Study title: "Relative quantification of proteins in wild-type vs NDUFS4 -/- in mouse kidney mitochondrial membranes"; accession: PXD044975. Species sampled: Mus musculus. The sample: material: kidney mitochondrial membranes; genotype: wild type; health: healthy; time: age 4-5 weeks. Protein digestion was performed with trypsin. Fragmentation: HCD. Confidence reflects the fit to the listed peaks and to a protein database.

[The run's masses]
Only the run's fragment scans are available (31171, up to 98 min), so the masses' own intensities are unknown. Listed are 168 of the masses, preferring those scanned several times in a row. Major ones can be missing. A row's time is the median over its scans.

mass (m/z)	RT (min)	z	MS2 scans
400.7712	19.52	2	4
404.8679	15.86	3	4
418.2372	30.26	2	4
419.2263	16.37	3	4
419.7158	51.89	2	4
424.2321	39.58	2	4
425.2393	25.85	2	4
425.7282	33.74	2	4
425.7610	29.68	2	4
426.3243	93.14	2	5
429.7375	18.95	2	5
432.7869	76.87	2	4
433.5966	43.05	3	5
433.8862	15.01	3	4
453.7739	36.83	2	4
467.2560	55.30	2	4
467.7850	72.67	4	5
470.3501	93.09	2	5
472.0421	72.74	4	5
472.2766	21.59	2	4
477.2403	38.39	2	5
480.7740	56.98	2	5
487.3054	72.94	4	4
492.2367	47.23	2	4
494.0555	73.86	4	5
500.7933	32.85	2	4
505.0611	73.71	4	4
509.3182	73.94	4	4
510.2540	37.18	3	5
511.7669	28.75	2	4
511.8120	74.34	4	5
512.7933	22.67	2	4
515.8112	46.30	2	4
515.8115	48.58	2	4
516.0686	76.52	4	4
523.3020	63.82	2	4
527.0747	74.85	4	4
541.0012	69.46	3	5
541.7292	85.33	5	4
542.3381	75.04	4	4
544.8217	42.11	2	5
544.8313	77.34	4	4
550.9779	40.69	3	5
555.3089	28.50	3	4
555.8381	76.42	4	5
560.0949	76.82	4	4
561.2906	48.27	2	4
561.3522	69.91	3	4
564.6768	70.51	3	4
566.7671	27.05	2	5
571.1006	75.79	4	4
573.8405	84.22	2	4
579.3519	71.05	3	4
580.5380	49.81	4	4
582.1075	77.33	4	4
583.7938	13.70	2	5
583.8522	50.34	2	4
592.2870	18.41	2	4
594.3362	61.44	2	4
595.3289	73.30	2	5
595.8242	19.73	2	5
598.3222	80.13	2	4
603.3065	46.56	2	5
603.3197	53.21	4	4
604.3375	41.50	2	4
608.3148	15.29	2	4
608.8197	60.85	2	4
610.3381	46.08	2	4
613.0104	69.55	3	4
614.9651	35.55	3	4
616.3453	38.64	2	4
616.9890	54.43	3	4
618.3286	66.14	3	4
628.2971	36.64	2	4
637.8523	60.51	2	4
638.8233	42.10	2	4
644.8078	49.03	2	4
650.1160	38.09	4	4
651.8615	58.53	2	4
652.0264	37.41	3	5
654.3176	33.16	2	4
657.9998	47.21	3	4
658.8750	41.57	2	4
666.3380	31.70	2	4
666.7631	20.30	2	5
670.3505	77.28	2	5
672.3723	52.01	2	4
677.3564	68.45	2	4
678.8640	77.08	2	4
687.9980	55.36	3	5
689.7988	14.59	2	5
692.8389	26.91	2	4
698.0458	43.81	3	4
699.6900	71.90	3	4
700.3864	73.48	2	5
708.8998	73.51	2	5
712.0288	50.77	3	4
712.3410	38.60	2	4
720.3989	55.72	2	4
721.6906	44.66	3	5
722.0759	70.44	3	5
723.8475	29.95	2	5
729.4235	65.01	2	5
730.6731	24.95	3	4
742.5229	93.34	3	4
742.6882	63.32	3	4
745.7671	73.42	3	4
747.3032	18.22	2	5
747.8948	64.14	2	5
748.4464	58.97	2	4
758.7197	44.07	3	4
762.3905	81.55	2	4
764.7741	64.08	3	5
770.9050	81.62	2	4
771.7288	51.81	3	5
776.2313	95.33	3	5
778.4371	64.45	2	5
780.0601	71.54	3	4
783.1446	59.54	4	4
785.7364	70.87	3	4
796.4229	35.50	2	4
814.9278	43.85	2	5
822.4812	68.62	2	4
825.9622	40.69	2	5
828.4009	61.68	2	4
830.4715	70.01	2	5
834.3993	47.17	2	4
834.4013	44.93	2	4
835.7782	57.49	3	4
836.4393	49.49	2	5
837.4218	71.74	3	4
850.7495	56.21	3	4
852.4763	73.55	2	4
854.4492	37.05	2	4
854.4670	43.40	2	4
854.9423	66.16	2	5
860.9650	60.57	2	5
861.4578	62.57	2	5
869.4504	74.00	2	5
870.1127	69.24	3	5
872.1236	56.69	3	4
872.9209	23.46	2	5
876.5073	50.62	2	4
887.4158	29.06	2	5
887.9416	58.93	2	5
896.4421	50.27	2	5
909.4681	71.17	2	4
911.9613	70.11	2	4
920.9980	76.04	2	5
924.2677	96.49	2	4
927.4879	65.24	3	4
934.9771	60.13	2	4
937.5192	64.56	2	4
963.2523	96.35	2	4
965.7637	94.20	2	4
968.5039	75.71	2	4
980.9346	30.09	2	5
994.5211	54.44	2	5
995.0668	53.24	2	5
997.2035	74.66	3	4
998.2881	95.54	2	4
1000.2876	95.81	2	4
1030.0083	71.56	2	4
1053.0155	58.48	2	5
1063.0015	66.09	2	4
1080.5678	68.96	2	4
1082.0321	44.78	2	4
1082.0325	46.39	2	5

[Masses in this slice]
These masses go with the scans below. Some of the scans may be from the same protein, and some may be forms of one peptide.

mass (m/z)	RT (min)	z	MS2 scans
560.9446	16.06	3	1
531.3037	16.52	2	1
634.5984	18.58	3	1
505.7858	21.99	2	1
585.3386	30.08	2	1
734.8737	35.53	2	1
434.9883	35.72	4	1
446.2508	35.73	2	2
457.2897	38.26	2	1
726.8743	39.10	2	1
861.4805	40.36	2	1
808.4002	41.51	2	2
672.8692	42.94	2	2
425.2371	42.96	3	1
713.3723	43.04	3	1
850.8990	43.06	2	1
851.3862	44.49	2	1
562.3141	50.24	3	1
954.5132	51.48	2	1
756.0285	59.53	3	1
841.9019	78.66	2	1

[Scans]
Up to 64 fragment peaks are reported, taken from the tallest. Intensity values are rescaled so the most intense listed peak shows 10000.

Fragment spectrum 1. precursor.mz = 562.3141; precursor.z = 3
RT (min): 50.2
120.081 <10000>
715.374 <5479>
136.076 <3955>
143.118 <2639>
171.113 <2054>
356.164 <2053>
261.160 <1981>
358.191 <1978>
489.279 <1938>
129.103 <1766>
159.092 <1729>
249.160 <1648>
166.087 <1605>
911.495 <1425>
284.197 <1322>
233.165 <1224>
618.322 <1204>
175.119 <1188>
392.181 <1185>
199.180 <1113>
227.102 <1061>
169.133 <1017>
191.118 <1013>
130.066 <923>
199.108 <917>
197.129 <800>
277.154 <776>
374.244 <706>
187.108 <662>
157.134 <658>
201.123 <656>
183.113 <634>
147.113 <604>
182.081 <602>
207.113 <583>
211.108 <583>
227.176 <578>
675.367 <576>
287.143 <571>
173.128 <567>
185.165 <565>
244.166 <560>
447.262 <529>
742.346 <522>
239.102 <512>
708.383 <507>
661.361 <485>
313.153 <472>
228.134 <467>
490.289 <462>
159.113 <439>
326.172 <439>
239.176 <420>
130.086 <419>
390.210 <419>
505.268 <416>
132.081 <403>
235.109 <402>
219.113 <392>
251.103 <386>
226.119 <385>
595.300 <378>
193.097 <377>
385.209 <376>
Best candidate: AVIYIDVPVPEVQSR - firm
Source protein: NADH dehydrogenase [ubiquinone] 1 alpha subcomplex subunit 10, mitochondrial (Ndufa10, Q99LC3)
Peak labels:
ion	m/z
immonium Y	136.076
a2	143.118
b2	171.113
y1	175.119
b3	284.197
internal-VPE	326.172
y6^2+	358.191
y3	390.210
internal-YID	392.181
b4	447.262
y4	489.279
internal-IYID	505.268
y5	618.322
b6	675.367
y6	715.374
y8	911.495

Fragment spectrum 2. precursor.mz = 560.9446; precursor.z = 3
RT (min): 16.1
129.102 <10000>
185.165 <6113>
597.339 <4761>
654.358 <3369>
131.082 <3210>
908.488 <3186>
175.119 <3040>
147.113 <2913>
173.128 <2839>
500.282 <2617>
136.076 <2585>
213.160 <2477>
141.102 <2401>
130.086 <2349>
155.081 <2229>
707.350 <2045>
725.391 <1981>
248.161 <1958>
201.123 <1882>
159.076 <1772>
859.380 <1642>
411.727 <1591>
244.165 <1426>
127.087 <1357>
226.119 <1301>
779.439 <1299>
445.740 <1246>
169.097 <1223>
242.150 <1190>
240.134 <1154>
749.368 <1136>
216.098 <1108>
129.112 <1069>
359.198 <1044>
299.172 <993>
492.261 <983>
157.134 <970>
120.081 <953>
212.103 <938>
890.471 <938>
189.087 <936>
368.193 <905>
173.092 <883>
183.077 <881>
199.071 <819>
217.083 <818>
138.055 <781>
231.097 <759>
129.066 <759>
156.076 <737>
Best candidate: SAKDEVDGGPAGPPGGAAK - good
Source protein: Cell cycle control protein 50A (Tmem30a, Q8VEK0)
Peak labels:
ion	m/z
y1-18	129.102
y1-17	130.086
a2	131.082
y1	147.113
b2	159.076
y2-17	201.123
internal-GGP	212.103
internal-GPA	226.119
y7^2+	299.172
y10^2+	411.727
y6	500.282
y7	597.339
y8	654.358
y9	725.391
b9	859.380

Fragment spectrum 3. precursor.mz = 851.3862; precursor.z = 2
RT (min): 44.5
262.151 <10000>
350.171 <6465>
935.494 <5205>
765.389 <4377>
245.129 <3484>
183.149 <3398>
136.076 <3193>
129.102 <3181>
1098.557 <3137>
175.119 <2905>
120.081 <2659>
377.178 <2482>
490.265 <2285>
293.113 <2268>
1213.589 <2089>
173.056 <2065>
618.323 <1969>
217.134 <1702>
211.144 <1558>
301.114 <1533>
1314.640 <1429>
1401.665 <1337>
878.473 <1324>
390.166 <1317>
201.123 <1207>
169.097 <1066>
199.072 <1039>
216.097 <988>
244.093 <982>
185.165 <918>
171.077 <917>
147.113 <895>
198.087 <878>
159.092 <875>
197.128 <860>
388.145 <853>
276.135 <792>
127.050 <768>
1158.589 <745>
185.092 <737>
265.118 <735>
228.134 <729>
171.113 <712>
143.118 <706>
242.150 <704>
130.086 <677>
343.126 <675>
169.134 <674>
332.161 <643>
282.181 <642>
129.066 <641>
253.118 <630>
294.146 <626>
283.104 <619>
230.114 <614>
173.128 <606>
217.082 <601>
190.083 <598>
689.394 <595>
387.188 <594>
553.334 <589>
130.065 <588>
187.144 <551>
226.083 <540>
Best candidate: GDQSTDYGIFQIN(deam)SR - firm
Source protein: Lysozyme C-2 (Lyz2, P08905)
Peak labels:
ion	m/z
immonium F	120.081
immonium Y	136.076
internal-GI-28	143.118
internal-GI	171.113
b2	173.056
y1	175.119
internal-QS-18	198.087
internal-TD-18	199.072
internal-QS	216.097
internal-TD	217.082
internal-QI	242.150
internal-DQ	244.093
y2	262.151
internal-FQ	276.135
b3-18	283.104
b3	301.114
y3	377.178
b4	388.145
y4	490.265
y5	618.323
y6	765.389
y7	878.473
y8	935.494
y9	1098.557
y10	1213.589
y11	1314.640
y12	1401.665

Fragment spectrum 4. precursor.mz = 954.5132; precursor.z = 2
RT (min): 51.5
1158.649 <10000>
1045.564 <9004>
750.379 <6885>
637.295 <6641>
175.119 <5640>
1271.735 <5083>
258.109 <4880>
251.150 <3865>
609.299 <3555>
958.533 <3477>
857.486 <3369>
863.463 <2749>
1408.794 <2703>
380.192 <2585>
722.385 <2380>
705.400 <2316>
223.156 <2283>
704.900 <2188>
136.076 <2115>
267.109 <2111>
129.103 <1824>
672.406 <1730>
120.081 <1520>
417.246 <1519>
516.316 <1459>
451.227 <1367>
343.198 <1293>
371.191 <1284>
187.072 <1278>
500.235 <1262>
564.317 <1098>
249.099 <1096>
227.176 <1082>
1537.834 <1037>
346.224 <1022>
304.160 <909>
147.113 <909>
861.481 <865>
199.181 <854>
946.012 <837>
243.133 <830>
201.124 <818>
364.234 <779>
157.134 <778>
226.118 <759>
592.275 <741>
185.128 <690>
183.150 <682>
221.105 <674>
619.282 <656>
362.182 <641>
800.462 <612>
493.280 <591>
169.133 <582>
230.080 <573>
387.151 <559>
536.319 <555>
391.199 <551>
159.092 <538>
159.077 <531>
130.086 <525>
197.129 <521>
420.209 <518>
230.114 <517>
Best candidate: ADALEHLLSTGQGVVLER - firm
Source protein: NADH dehydrogenase [ubiquinone] 1 alpha subcomplex subunit 10, mitochondrial (Ndufa10, Q99LC3)
Peak labels:
ion	m/z
internal-AL-28	157.134
a2	159.077
y1	175.119
internal-AL	185.128
b2	187.072
internal-LL-28	199.181
internal-LS	201.124
internal-HL-28	223.156
internal-LL	227.176
a3	230.114
internal-LE	243.133
internal-EH-18	249.099
internal-HL	251.150
b3	258.109
internal-EH	267.109
y2	304.160
a4	343.198
internal-LEH-18	362.182
internal-HLL	364.234
b4	371.191
internal-LEH	380.192
y3	417.246
internal-ALEH	451.227
internal-LEHL	493.280
b5	500.235
y4	516.316
a6	609.299
b6-18	619.282
b6	637.295
y6	672.406
y13^2+	704.900
y13^2+ isotope	705.400
a7	722.385
b7	750.379
y7	800.462
y8	857.486
y16^2+	861.481
b8	863.463
y9	958.533
y10	1045.564
y11	1158.649
y12	1271.735
y13	1408.794
y14	1537.834

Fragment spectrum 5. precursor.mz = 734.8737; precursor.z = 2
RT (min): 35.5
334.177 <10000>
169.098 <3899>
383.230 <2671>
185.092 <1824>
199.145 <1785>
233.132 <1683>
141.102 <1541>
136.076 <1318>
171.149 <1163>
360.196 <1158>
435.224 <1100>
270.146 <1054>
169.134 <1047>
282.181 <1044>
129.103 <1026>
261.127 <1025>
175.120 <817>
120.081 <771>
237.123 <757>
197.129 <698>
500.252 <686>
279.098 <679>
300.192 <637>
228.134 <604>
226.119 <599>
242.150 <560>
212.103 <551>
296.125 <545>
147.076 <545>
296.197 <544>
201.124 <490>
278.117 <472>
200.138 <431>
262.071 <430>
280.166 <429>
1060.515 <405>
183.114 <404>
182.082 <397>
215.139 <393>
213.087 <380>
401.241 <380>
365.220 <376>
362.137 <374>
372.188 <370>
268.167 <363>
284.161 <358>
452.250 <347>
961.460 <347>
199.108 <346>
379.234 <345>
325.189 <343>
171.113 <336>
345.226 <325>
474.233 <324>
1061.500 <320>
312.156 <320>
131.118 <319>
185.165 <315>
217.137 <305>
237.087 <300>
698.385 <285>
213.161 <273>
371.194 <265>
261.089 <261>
Best candidate: M(ox)LVQDKTEVLNY - tentative
Source protein: NADH dehydrogenase [ubiquinone] 1 alpha subcomplex subunit 10, mitochondrial (Ndufa10, Q99LC3), if the peptide is right
Peak labels:
ion	m/z
immonium Y	136.076
y1	182.082
b2-64	197.129
a2	233.132
b2	261.127
y2-17	279.098
y2	296.125
b3-64	296.197
b3	360.196
b8	961.460

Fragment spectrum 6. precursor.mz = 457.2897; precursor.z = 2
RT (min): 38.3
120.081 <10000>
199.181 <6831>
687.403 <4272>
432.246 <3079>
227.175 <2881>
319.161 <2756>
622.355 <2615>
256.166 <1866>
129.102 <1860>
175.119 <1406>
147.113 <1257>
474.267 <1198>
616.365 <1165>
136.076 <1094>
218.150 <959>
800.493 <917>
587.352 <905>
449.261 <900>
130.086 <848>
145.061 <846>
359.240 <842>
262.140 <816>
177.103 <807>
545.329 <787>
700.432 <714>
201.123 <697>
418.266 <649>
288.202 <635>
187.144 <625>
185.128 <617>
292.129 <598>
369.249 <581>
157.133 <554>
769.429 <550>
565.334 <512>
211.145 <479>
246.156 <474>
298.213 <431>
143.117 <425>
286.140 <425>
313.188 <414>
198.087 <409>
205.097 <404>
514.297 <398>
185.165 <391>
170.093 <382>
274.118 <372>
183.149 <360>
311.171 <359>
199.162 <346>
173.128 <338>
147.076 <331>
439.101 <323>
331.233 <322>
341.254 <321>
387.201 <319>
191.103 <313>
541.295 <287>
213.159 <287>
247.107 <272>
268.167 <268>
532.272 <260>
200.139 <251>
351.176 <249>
Best candidate: LLAAILGDK - firm
Source protein: NADH dehydrogenase [ubiquinone] 1 alpha subcomplex subunit 10, mitochondrial (Ndufa10, Q99LC3)
Peak labels:
ion	m/z
y1-18	129.102
y1-17	130.086
y1	147.113
a2	199.181
b2	227.175
internal-LAA	256.166
y2	262.140
internal-LGD	286.140
b3	298.213
y3	319.161
a4	341.254
b4	369.249
y4	432.246
y5	545.329
y6	616.365
y7	687.403
y8	800.493

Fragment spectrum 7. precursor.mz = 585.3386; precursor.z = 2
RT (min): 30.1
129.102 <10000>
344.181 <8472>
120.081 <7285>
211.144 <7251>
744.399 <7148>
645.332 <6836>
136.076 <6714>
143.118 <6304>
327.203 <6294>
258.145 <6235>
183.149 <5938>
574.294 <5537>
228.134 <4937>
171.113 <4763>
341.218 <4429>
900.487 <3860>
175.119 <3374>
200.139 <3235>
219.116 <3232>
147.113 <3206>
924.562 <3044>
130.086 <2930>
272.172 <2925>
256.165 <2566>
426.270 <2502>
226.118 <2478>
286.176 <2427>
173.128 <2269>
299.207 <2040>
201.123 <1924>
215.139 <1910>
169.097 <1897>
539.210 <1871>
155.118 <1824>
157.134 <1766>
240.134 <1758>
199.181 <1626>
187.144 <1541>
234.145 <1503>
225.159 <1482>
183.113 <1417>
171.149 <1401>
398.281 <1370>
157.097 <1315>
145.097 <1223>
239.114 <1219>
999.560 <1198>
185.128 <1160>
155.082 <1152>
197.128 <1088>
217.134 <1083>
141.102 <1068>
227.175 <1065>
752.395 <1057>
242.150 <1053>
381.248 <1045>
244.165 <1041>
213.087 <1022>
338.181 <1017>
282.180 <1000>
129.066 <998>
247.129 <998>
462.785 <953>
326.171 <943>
Best candidate: AVVGVVAGGGRID - good
Source protein: Large ribosomal subunit protein uL2 (Rpl8, P62918)
Peak labels:
ion	m/z
a2	143.118
b2	171.113
internal-VAG	228.134
y2	247.129
internal-VVG	256.165
a4	299.207
b4	327.203
b5	426.270
y6	574.294
y7	645.332
y8	744.399
y10	900.487
y11	999.560

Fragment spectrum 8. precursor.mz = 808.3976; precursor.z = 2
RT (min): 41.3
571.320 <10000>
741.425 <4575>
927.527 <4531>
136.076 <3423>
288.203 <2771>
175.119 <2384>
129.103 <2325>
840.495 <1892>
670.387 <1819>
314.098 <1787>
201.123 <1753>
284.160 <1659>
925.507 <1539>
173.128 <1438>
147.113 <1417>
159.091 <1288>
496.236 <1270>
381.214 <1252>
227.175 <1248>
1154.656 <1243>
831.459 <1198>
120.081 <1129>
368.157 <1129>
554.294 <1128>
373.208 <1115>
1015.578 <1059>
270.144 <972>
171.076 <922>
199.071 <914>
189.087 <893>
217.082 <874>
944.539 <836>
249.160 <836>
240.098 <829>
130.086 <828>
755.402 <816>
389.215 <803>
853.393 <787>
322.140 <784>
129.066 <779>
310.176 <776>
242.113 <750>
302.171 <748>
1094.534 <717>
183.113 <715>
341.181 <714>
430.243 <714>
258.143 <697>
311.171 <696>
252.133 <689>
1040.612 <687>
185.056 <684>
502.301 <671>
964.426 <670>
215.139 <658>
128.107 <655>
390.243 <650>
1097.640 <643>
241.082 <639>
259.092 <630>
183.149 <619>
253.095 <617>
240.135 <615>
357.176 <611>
Best candidate: VTSAYLQDIEN(deam)AYK - firm
Source protein: NADH dehydrogenase [ubiquinone] 1 alpha subcomplex subunit 10, mitochondrial (Ndufa10, Q99LC3)
Peak labels:
ion	m/z
y1-18	129.103
y1-17	130.086
immonium Y	136.076
y1	147.113
a2	173.128
b2-18	183.113
b2	201.123
b3-18	270.144
y2	310.176
b4-18	341.181
y3	381.214
y4	496.236
y7	853.393
y8-17	964.426
y9	1094.534
Probably mixed in: DSEEGGLSVAVPGEIR, charge 2, m/z 807.90; its peaks: y1 175.119, y2 288.203, y5 571.320, y6 670.387, y7 741.425, y8 840.495, y9 927.527, y10 1040.612, y12 1154.656

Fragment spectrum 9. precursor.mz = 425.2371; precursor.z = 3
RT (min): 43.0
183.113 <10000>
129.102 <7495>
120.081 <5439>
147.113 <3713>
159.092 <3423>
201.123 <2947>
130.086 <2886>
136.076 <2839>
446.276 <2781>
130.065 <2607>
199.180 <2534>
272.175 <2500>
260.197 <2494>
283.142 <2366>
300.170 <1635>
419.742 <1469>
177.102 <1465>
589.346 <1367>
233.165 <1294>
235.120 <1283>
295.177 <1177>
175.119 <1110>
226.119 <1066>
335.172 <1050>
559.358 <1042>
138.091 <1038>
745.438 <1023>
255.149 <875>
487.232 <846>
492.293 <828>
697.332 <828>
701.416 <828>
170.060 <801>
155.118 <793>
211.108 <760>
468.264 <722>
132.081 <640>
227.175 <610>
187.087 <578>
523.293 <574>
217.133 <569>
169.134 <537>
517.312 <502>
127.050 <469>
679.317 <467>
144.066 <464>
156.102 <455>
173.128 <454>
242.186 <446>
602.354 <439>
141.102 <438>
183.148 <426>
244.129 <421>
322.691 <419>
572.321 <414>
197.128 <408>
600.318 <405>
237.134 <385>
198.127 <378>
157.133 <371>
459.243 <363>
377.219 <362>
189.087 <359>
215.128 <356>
Best candidate: EVGDKWIWLK - firm
Source protein: NADH dehydrogenase [ubiquinone] 1 alpha subcomplex subunit 10, mitochondrial (Ndufa10, Q99LC3)
Peak labels:
ion	m/z
y1-18	129.102
y1-17	130.086
y1	147.113
immonium W	159.092
a2	201.123
b2-18	211.108
y3-17^2+	215.128
y2-18	242.186
y2	260.197
y3	446.276
internal-GDKW	487.232
y8^2+	523.293
y4	559.358
b6-18	697.332
y5	745.438

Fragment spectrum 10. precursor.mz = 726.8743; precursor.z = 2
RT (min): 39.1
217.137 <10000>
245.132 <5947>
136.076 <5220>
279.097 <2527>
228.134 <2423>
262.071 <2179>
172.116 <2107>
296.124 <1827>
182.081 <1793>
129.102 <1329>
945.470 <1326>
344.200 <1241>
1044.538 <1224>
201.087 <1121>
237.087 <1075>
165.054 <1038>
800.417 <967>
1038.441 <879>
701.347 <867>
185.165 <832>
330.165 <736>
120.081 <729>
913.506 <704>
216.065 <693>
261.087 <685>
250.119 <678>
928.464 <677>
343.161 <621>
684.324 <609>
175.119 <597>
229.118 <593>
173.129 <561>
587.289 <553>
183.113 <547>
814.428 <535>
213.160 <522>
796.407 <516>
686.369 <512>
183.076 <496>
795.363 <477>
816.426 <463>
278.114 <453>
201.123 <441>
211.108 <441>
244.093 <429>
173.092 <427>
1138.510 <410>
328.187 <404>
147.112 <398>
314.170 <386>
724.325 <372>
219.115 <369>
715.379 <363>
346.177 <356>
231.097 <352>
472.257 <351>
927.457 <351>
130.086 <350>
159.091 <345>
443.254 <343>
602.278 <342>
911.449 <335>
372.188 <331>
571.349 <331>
Best candidate: MLVQDKTEVLNY - firm
Source protein: NADH dehydrogenase [ubiquinone] 1 alpha subcomplex subunit 10, mitochondrial (Ndufa10, Q99LC3)
Peak labels:
ion	m/z
immonium Y	136.076
y1	182.081
internal-LV-28	185.165
internal-EV-28	201.123
internal-EV-18	211.108
internal-LV	213.160
a2	217.137
internal-VQ	228.134
internal-EV	229.118
internal-TE	231.097
internal-QD	244.093
b2	245.132
y2-18	278.114
y2-17	279.097
y2	296.124
internal-TEV	330.165
internal-VQD	343.161
b3	344.200
internal-QDK	372.188
b4	472.257
b5	587.289
b6	715.379
b7	816.426
b8-18	927.457
b8	945.470
b9	1044.538

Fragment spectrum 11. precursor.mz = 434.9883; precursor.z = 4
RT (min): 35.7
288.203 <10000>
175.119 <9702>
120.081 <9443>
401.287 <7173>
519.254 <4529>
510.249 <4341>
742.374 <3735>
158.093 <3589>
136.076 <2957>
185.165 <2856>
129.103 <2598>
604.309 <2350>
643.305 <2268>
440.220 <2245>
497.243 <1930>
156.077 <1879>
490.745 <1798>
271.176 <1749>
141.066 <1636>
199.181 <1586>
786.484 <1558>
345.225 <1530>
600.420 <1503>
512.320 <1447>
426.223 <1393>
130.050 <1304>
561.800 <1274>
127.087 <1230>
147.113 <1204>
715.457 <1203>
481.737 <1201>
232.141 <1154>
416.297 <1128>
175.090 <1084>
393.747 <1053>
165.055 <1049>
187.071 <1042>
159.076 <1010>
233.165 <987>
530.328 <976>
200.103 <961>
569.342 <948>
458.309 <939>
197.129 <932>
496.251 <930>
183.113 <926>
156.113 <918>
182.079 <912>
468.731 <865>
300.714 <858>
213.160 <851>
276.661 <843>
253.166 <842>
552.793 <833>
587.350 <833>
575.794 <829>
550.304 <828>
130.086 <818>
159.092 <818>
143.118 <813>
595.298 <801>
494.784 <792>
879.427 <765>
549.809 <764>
Best candidate: LRDEEVHTGLGELLR - firm
Source protein: Serpin H1 (Serpinh1, P19324)
Peak labels:
ion	m/z
b2-17^2+	127.087
internal-TG-18	141.066
y1-17	158.093
internal-TG	159.076
y1	175.119
internal-GE	187.071
b2-17	253.166
y2-17	271.176
y2	288.203
y3	401.287
b7^2+	440.220
b8-18^2+	481.737
b8^2+	490.745
b4-18	496.251
b9-18^2+	510.249
y4-18	512.320
b9^2+	519.254
y4	530.328
y5-18	569.342
b10^2+	575.794
y5	587.350
b11-18^2+	595.298
b11^2+	604.309
b5	643.305
b6	742.374
b7	879.427

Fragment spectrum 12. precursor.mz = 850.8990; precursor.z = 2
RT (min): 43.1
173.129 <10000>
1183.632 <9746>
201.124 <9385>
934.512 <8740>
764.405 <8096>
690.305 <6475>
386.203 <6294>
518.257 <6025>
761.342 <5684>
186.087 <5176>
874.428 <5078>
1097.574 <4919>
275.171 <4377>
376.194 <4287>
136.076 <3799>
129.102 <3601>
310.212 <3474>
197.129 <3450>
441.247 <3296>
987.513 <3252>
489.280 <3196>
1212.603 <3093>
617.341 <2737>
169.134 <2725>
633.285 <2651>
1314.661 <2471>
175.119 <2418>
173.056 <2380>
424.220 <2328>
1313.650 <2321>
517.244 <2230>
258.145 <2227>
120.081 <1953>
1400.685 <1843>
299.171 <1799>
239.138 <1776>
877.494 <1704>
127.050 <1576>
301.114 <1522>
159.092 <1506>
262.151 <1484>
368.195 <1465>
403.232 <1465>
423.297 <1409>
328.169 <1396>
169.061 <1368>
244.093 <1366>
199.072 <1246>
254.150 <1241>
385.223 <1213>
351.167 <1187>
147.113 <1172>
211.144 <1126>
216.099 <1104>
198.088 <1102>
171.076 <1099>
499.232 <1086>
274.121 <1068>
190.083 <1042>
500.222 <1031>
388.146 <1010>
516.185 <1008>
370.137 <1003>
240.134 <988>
Relative to scan 3, this peptide measures about 0.97 Da lighter. Recurring here: that scan's b2, b3, b4, y1 and y2. Moved by the same mass: that scan's y3 to 376.194, y4 to 489.280, y5 to 617.341, y6 to 764.405, y7 to 877.494.
Best candidate: GDQSTDYGIFQINSR - firm
Source protein: Lysozyme C-2 (Lyz2, P08905)
Peak labels:
ion	m/z
immonium F	120.081
immonium Y	136.076
b2	173.056
y1	175.119
y2	262.151
b3	301.114
b4-18	370.137
y3	376.194
b4	388.146
y4	489.280
y5	617.341
y6	764.405
y7	877.494
y8	934.512
y9	1097.574
y10	1212.603
y11	1313.650
y11 isotope	1314.661
y12	1400.685

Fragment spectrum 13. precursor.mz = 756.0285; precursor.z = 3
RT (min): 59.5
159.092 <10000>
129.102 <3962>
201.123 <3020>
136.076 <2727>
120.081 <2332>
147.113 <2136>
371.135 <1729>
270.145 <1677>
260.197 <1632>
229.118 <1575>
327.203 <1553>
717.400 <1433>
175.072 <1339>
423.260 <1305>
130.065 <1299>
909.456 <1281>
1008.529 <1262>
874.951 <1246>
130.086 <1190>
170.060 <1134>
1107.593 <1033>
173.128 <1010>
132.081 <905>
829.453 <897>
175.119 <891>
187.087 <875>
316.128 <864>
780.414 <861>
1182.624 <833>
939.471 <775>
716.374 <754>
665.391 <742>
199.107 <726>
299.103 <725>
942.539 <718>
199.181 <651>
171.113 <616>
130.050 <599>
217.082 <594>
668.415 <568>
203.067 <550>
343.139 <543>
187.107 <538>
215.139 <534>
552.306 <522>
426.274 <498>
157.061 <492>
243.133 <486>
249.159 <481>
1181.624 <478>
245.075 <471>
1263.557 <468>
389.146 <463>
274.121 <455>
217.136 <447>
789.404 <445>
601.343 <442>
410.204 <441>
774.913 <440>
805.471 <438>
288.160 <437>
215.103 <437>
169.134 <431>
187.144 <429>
Best candidate: DSWEAEDPTKVVEDIEYLK - firm
Source protein: NADH dehydrogenase [ubiquinone] 1 alpha subcomplex subunit 10, mitochondrial (Ndufa10, Q99LC3)
Peak labels:
ion	m/z
y1-18	129.102
y1-17	130.086
immonium Y	136.076
y1	147.113
immonium W	159.092
internal-PT-28	171.113
a2	175.072
internal-PT	199.107
internal-VE-28	201.123
b2	203.067
internal-IE-28	215.139
internal-ED-28	217.082
internal-VE	229.118
internal-IE	243.133
internal-ED	245.075
y2	260.197
internal-SW	274.121
internal-WE	316.128
internal-PTK	327.203
b3-18	371.135
b3	389.146
y3	423.260
internal-PTKV	426.274
y4	552.306
y5	665.391
y12^2+	717.400
y13^2+	774.913
y6	780.414
y15^2+	874.951
y7	909.456
y16^2+	939.471
y8	1008.529
y9	1107.593

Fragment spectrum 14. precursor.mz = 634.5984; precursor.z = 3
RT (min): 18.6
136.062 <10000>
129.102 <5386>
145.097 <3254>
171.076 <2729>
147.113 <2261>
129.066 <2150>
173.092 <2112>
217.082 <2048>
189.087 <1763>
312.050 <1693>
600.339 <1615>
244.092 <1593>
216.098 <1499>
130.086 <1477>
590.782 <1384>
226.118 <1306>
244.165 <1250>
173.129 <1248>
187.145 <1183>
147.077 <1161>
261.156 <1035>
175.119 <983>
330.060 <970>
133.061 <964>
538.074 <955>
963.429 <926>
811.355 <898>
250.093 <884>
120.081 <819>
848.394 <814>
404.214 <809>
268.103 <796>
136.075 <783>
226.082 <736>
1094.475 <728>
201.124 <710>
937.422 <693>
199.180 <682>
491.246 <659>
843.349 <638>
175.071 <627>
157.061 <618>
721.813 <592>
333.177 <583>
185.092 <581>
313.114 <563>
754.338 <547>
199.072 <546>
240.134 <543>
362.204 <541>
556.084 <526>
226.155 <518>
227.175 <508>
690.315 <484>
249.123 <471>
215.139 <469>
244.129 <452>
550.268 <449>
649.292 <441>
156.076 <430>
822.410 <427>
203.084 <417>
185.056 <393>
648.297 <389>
Best candidate: TDNEM(ox)DSRPSFDETNK - firm
Source protein: Ileal sodium/bile acid cotransporter (Slc10a2, P70172)
Peak labels:
ion	m/z
immonium F	120.081
y1-18	129.102
y1-17	130.086
y1	147.113
y3-17^2+	173.092
a2	189.087
b2-18	199.072
b2	217.082
y2-17	244.129
y2	261.156
b3-18	313.114
y3	362.204
y4	491.246
y10^2+	590.782
y11^2+	648.297
y12^2+	721.813
y14-64^2+	811.355
y14^2+	843.349
y8	937.422

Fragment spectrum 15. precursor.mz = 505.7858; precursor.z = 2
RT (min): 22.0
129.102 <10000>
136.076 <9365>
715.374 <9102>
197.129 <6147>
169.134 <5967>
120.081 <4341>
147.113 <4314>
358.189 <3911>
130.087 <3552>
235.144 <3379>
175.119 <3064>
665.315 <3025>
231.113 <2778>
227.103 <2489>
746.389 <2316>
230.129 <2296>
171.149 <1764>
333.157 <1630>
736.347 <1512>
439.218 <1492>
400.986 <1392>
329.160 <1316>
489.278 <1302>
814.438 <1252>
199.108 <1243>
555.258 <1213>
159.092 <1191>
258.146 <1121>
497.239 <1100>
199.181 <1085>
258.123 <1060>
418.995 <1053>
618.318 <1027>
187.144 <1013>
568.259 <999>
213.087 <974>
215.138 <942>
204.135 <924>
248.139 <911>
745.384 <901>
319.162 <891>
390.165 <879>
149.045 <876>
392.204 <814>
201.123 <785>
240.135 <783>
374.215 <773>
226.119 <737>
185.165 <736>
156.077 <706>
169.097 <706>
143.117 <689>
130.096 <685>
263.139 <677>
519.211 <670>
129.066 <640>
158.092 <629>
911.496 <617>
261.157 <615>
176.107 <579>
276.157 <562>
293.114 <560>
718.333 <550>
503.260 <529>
Relative to scan 1, this peptide measures about 674.36 Da lighter. Shared peaks include scan 1's y1, y4, y5, y6, y6^2+ and y8.
Best candidate: VPVPEVQSR - firm
Source protein: NADH dehydrogenase [ubiquinone] 1 alpha subcomplex subunit 10, mitochondrial (Ndufa10, Q99LC3)
Peak labels:
ion	m/z
y1-17	158.092
a2	169.134
y1	175.119
b2	197.129
y6^2+	358.189
y4	489.278
y5	618.318
y6	715.374
y7	814.438
y8	911.496

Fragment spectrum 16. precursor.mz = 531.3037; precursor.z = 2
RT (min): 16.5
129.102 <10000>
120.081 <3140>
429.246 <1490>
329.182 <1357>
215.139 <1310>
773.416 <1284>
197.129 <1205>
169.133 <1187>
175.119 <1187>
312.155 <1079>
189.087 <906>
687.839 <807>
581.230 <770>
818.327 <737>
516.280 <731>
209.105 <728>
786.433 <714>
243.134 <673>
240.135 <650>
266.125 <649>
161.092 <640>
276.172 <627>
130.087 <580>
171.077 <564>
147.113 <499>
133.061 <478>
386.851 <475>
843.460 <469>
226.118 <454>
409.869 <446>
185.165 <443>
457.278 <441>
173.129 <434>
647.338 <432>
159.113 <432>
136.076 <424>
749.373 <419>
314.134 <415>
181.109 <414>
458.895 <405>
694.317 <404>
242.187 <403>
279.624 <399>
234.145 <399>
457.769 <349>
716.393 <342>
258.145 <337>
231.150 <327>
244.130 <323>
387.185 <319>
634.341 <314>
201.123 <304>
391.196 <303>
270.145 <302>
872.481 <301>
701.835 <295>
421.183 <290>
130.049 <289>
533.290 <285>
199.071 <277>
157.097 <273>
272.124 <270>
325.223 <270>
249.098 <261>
Best candidate: FKDTIKPVN - fair
Source protein: Cell cycle control protein 50A (Tmem30a, Q8VEK0), if the peptide is right
Peak labels:
ion	m/z
immonium F	120.081
y1	133.061
b2	276.172
y3-17	312.155
y3	329.182
b3	391.196
y4	457.278
y8^2+	457.769
b6-17	716.393
y7	786.433

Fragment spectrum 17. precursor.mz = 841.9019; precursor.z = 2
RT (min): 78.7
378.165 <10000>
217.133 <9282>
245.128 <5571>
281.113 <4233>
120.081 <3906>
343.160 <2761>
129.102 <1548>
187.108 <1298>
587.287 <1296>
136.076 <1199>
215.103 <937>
Best candidate: DVQMLDVYDLIPFD - good
Source protein: Alpha-mannosidase 2 (Man2a1, P27046)
Peak labels:
ion	m/z
immonium F	120.081
immonium Y	136.076
a2	187.108
b2	215.103
internal-PF-28	217.133
internal-PF	245.128
y2	281.113
b3	343.160
y3	378.165
b5	587.287

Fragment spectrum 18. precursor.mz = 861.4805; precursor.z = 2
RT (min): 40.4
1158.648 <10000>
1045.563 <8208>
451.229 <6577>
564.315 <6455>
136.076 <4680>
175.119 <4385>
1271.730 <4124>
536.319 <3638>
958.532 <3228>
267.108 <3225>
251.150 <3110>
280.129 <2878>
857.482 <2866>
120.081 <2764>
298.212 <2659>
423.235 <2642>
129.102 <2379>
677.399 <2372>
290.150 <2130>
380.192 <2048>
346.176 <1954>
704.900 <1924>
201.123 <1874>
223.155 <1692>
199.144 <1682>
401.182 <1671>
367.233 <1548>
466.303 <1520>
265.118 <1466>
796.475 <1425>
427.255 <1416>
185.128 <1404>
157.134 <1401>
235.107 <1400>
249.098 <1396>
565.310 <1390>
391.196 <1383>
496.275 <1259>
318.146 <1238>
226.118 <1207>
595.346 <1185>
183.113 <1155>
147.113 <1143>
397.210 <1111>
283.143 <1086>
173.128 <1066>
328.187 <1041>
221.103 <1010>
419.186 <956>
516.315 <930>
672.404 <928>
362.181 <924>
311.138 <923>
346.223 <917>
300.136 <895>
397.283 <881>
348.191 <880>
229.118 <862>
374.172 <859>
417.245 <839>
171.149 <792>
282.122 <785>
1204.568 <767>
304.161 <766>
Against scan 4, the neutral mass is about 186.07 Da lighter. Shared peaks include scan 4's y4, y6, y8, y9, y10, y11, y12 and y13^2+. Moved by the same mass: scan 4's b4 to 185.128 (b2 here), b6 to 451.229 (b4 here), b7 to 564.315 (b5 here), b8 to 677.399 (b6 here).
Best candidate: ALEHLLSTGQGVVLER - firm
Source protein: NADH dehydrogenase [ubiquinone] 1 alpha subcomplex subunit 10, mitochondrial (Ndufa10, Q99LC3)
Peak labels:
ion	m/z
a2	157.134
internal-VV-28	171.149
internal-LS-28	173.128
y1	175.119
internal-LS-18	183.113
b2	185.128
internal-VV	199.144
internal-LS	201.123
internal-HL-28	223.155
internal-EH-18	249.098
internal-HL	251.150
internal-EH	267.108
y2	304.161
internal-LEH-18	362.181
internal-LEH	380.192
y3	417.245
a4	423.235
b4	451.229
y4	516.315
a5	536.319
b5	564.315
y6	672.404
b6	677.399
y13^2+	704.900
y8	857.482
y9	958.532
y10	1045.563
y11	1158.648
y12	1271.730

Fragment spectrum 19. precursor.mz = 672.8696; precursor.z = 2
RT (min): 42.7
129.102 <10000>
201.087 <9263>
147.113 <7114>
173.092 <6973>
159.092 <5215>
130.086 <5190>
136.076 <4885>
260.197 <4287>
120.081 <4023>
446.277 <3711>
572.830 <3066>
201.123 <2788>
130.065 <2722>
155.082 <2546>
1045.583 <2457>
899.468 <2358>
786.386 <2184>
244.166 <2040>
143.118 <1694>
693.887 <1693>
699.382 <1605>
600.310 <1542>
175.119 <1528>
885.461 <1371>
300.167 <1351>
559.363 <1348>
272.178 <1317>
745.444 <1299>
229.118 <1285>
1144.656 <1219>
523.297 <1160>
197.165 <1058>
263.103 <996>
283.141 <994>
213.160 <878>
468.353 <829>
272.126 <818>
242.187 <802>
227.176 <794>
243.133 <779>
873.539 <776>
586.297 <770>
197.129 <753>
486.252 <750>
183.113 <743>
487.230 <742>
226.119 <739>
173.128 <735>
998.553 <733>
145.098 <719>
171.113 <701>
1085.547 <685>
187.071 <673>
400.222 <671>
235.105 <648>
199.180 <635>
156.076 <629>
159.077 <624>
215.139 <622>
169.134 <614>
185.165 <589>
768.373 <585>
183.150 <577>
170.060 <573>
Compared with scan 9, this peptide measures about 71.04 Da heavier. Shared peaks include that scan's y1, y2, y3, y4, y5 and y8^2+.
Best candidate: AEVGDKWIWLK - firm
Source protein: NADH dehydrogenase [ubiquinone] 1 alpha subcomplex subunit 10, mitochondrial (Ndufa10, Q99LC3)
Peak labels:
ion	m/z
y1-18	129.102
y1-17	130.086
y1	147.113
immonium W	159.092
a2	173.092
b2	201.087
internal-EV-28	201.123
internal-EV	229.118
y2-18	242.187
y2	260.197
internal-VGD	272.126
internal-VGDK	400.222
y3	446.277
internal-WIW	486.252
internal-GDKW	487.230
y8^2+	523.297
y4	559.363
y9^2+	572.830
b6	600.310
y5	745.444
b7-18	768.373
b7	786.386
y6	873.539
b8	899.468
y8	1045.583
b9	1085.547
y9	1144.656

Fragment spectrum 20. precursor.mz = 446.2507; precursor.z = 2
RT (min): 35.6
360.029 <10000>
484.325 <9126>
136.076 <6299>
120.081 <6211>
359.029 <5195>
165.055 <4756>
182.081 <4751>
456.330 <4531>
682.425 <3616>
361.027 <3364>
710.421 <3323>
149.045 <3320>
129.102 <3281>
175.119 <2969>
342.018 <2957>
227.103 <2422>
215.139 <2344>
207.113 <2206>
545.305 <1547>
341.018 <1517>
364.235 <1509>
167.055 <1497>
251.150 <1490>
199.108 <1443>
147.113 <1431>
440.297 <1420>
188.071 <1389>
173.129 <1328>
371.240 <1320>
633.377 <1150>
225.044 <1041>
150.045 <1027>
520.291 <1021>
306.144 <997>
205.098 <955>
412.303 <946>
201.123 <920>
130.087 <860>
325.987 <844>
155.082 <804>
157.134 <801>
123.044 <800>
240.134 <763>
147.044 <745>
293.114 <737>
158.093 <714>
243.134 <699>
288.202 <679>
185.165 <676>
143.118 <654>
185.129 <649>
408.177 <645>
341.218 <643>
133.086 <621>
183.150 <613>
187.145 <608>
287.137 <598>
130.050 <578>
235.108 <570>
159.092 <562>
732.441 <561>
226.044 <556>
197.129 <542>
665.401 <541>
Best candidate: RLTLPEY - tentative
Source protein: NADH dehydrogenase [ubiquinone] 1 alpha subcomplex subunit 10, mitochondrial (Ndufa10, Q99LC3), if the peptide is right
Peak labels:
ion	m/z
immonium Y	136.076
y1	182.081
y2-18	293.114
b3	371.240
y3	408.177
a4	456.330
b4	484.325
a6	682.425
b6	710.421

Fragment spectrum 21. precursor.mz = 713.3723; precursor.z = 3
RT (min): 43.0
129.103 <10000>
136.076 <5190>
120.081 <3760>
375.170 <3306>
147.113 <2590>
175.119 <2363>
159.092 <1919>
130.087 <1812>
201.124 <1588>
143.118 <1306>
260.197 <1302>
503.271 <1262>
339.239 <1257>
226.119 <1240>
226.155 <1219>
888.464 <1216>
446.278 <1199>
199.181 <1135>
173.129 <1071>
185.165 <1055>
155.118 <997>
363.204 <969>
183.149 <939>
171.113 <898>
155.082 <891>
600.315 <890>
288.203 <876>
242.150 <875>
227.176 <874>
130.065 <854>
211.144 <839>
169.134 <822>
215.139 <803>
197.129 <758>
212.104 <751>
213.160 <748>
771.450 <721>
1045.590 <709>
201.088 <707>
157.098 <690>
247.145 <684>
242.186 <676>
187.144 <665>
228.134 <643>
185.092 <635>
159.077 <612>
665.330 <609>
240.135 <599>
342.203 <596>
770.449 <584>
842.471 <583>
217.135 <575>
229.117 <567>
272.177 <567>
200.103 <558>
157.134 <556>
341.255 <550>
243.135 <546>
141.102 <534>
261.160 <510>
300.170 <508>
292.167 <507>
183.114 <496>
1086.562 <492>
Relative to scan 19, this peptide measures about 793.37 Da heavier. Shared peaks include that scan's y1, y2, y3 and y8.
Best candidate: KYAPGYNAEVGDKWIWLK - good
Source protein: NADH dehydrogenase [ubiquinone] 1 alpha subcomplex subunit 10, mitochondrial (Ndufa10, Q99LC3)
Peak labels:
ion	m/z
y1-18	129.103
y1-17	130.087
immonium Y	136.076
y1	147.113
immonium W	159.092
internal-APG	226.119
y2-18	242.186
y2	260.197
b2	292.167
b3	363.204
y3	446.278
y15^2+	888.464
y8	1045.590

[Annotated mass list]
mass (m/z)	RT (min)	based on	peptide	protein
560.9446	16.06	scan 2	SAKDEVDGGPAGPPGGAAK	Tmem30a
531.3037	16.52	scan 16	FKDTIKPVN (uncertain)	Tmem30a, if the peptide is right
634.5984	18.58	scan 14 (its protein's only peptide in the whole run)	TDNEM(ox)DSRPSFDETNK	Slc10a2 (rests on one peptide)
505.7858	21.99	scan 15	VPVPEVQSR	Ndufa10
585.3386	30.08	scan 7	AVVGVVAGGGRID	Rpl8
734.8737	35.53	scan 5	M(ox)LVQDKTEVLNY (uncertain)	Ndufa10, if the peptide is right
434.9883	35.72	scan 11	LRDEEVHTGLGELLR	Serpinh1
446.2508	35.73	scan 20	RLTLPEY (uncertain)	Ndufa10, if the peptide is right
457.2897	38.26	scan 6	LLAAILGDK	Ndufa10
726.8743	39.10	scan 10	MLVQDKTEVLNY	Ndufa10
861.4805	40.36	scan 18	ALEHLLSTGQGVVLER	Ndufa10
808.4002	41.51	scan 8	VTSAYLQDIEN(deam)AYK	Ndufa10
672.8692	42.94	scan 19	AEVGDKWIWLK	Ndufa10
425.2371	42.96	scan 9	EVGDKWIWLK	Ndufa10
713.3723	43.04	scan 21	KYAPGYNAEVGDKWIWLK	Ndufa10
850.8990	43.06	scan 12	GDQSTDYGIFQINSR	Lyz2
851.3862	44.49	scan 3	GDQSTDYGIFQIN(deam)SR	Lyz2
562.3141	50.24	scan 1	AVIYIDVPVPEVQSR	Ndufa10
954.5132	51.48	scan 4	ADALEHLLSTGQGVVLER	Ndufa10
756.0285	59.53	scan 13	DSWEAEDPTKVVEDIEYLK	Ndufa10
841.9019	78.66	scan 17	DVQMLDVYDLIPFD	Man2a1

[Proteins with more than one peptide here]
- Scans 1, 4, 6, 8, 9, 10, 13, 15, 18, 19 and 21: 11 peptides of NADH dehydrogenase [ubiquinone] 1 alpha subcomplex subunit 10, mitochondrial (Ndufa10, Q99LC3). These scans cover residues 40-48, 144-161, 203-217, 229-242, 259-277, 296-307 and 338-355 of its 355 residues. Scans 5 and 20 may belong here too.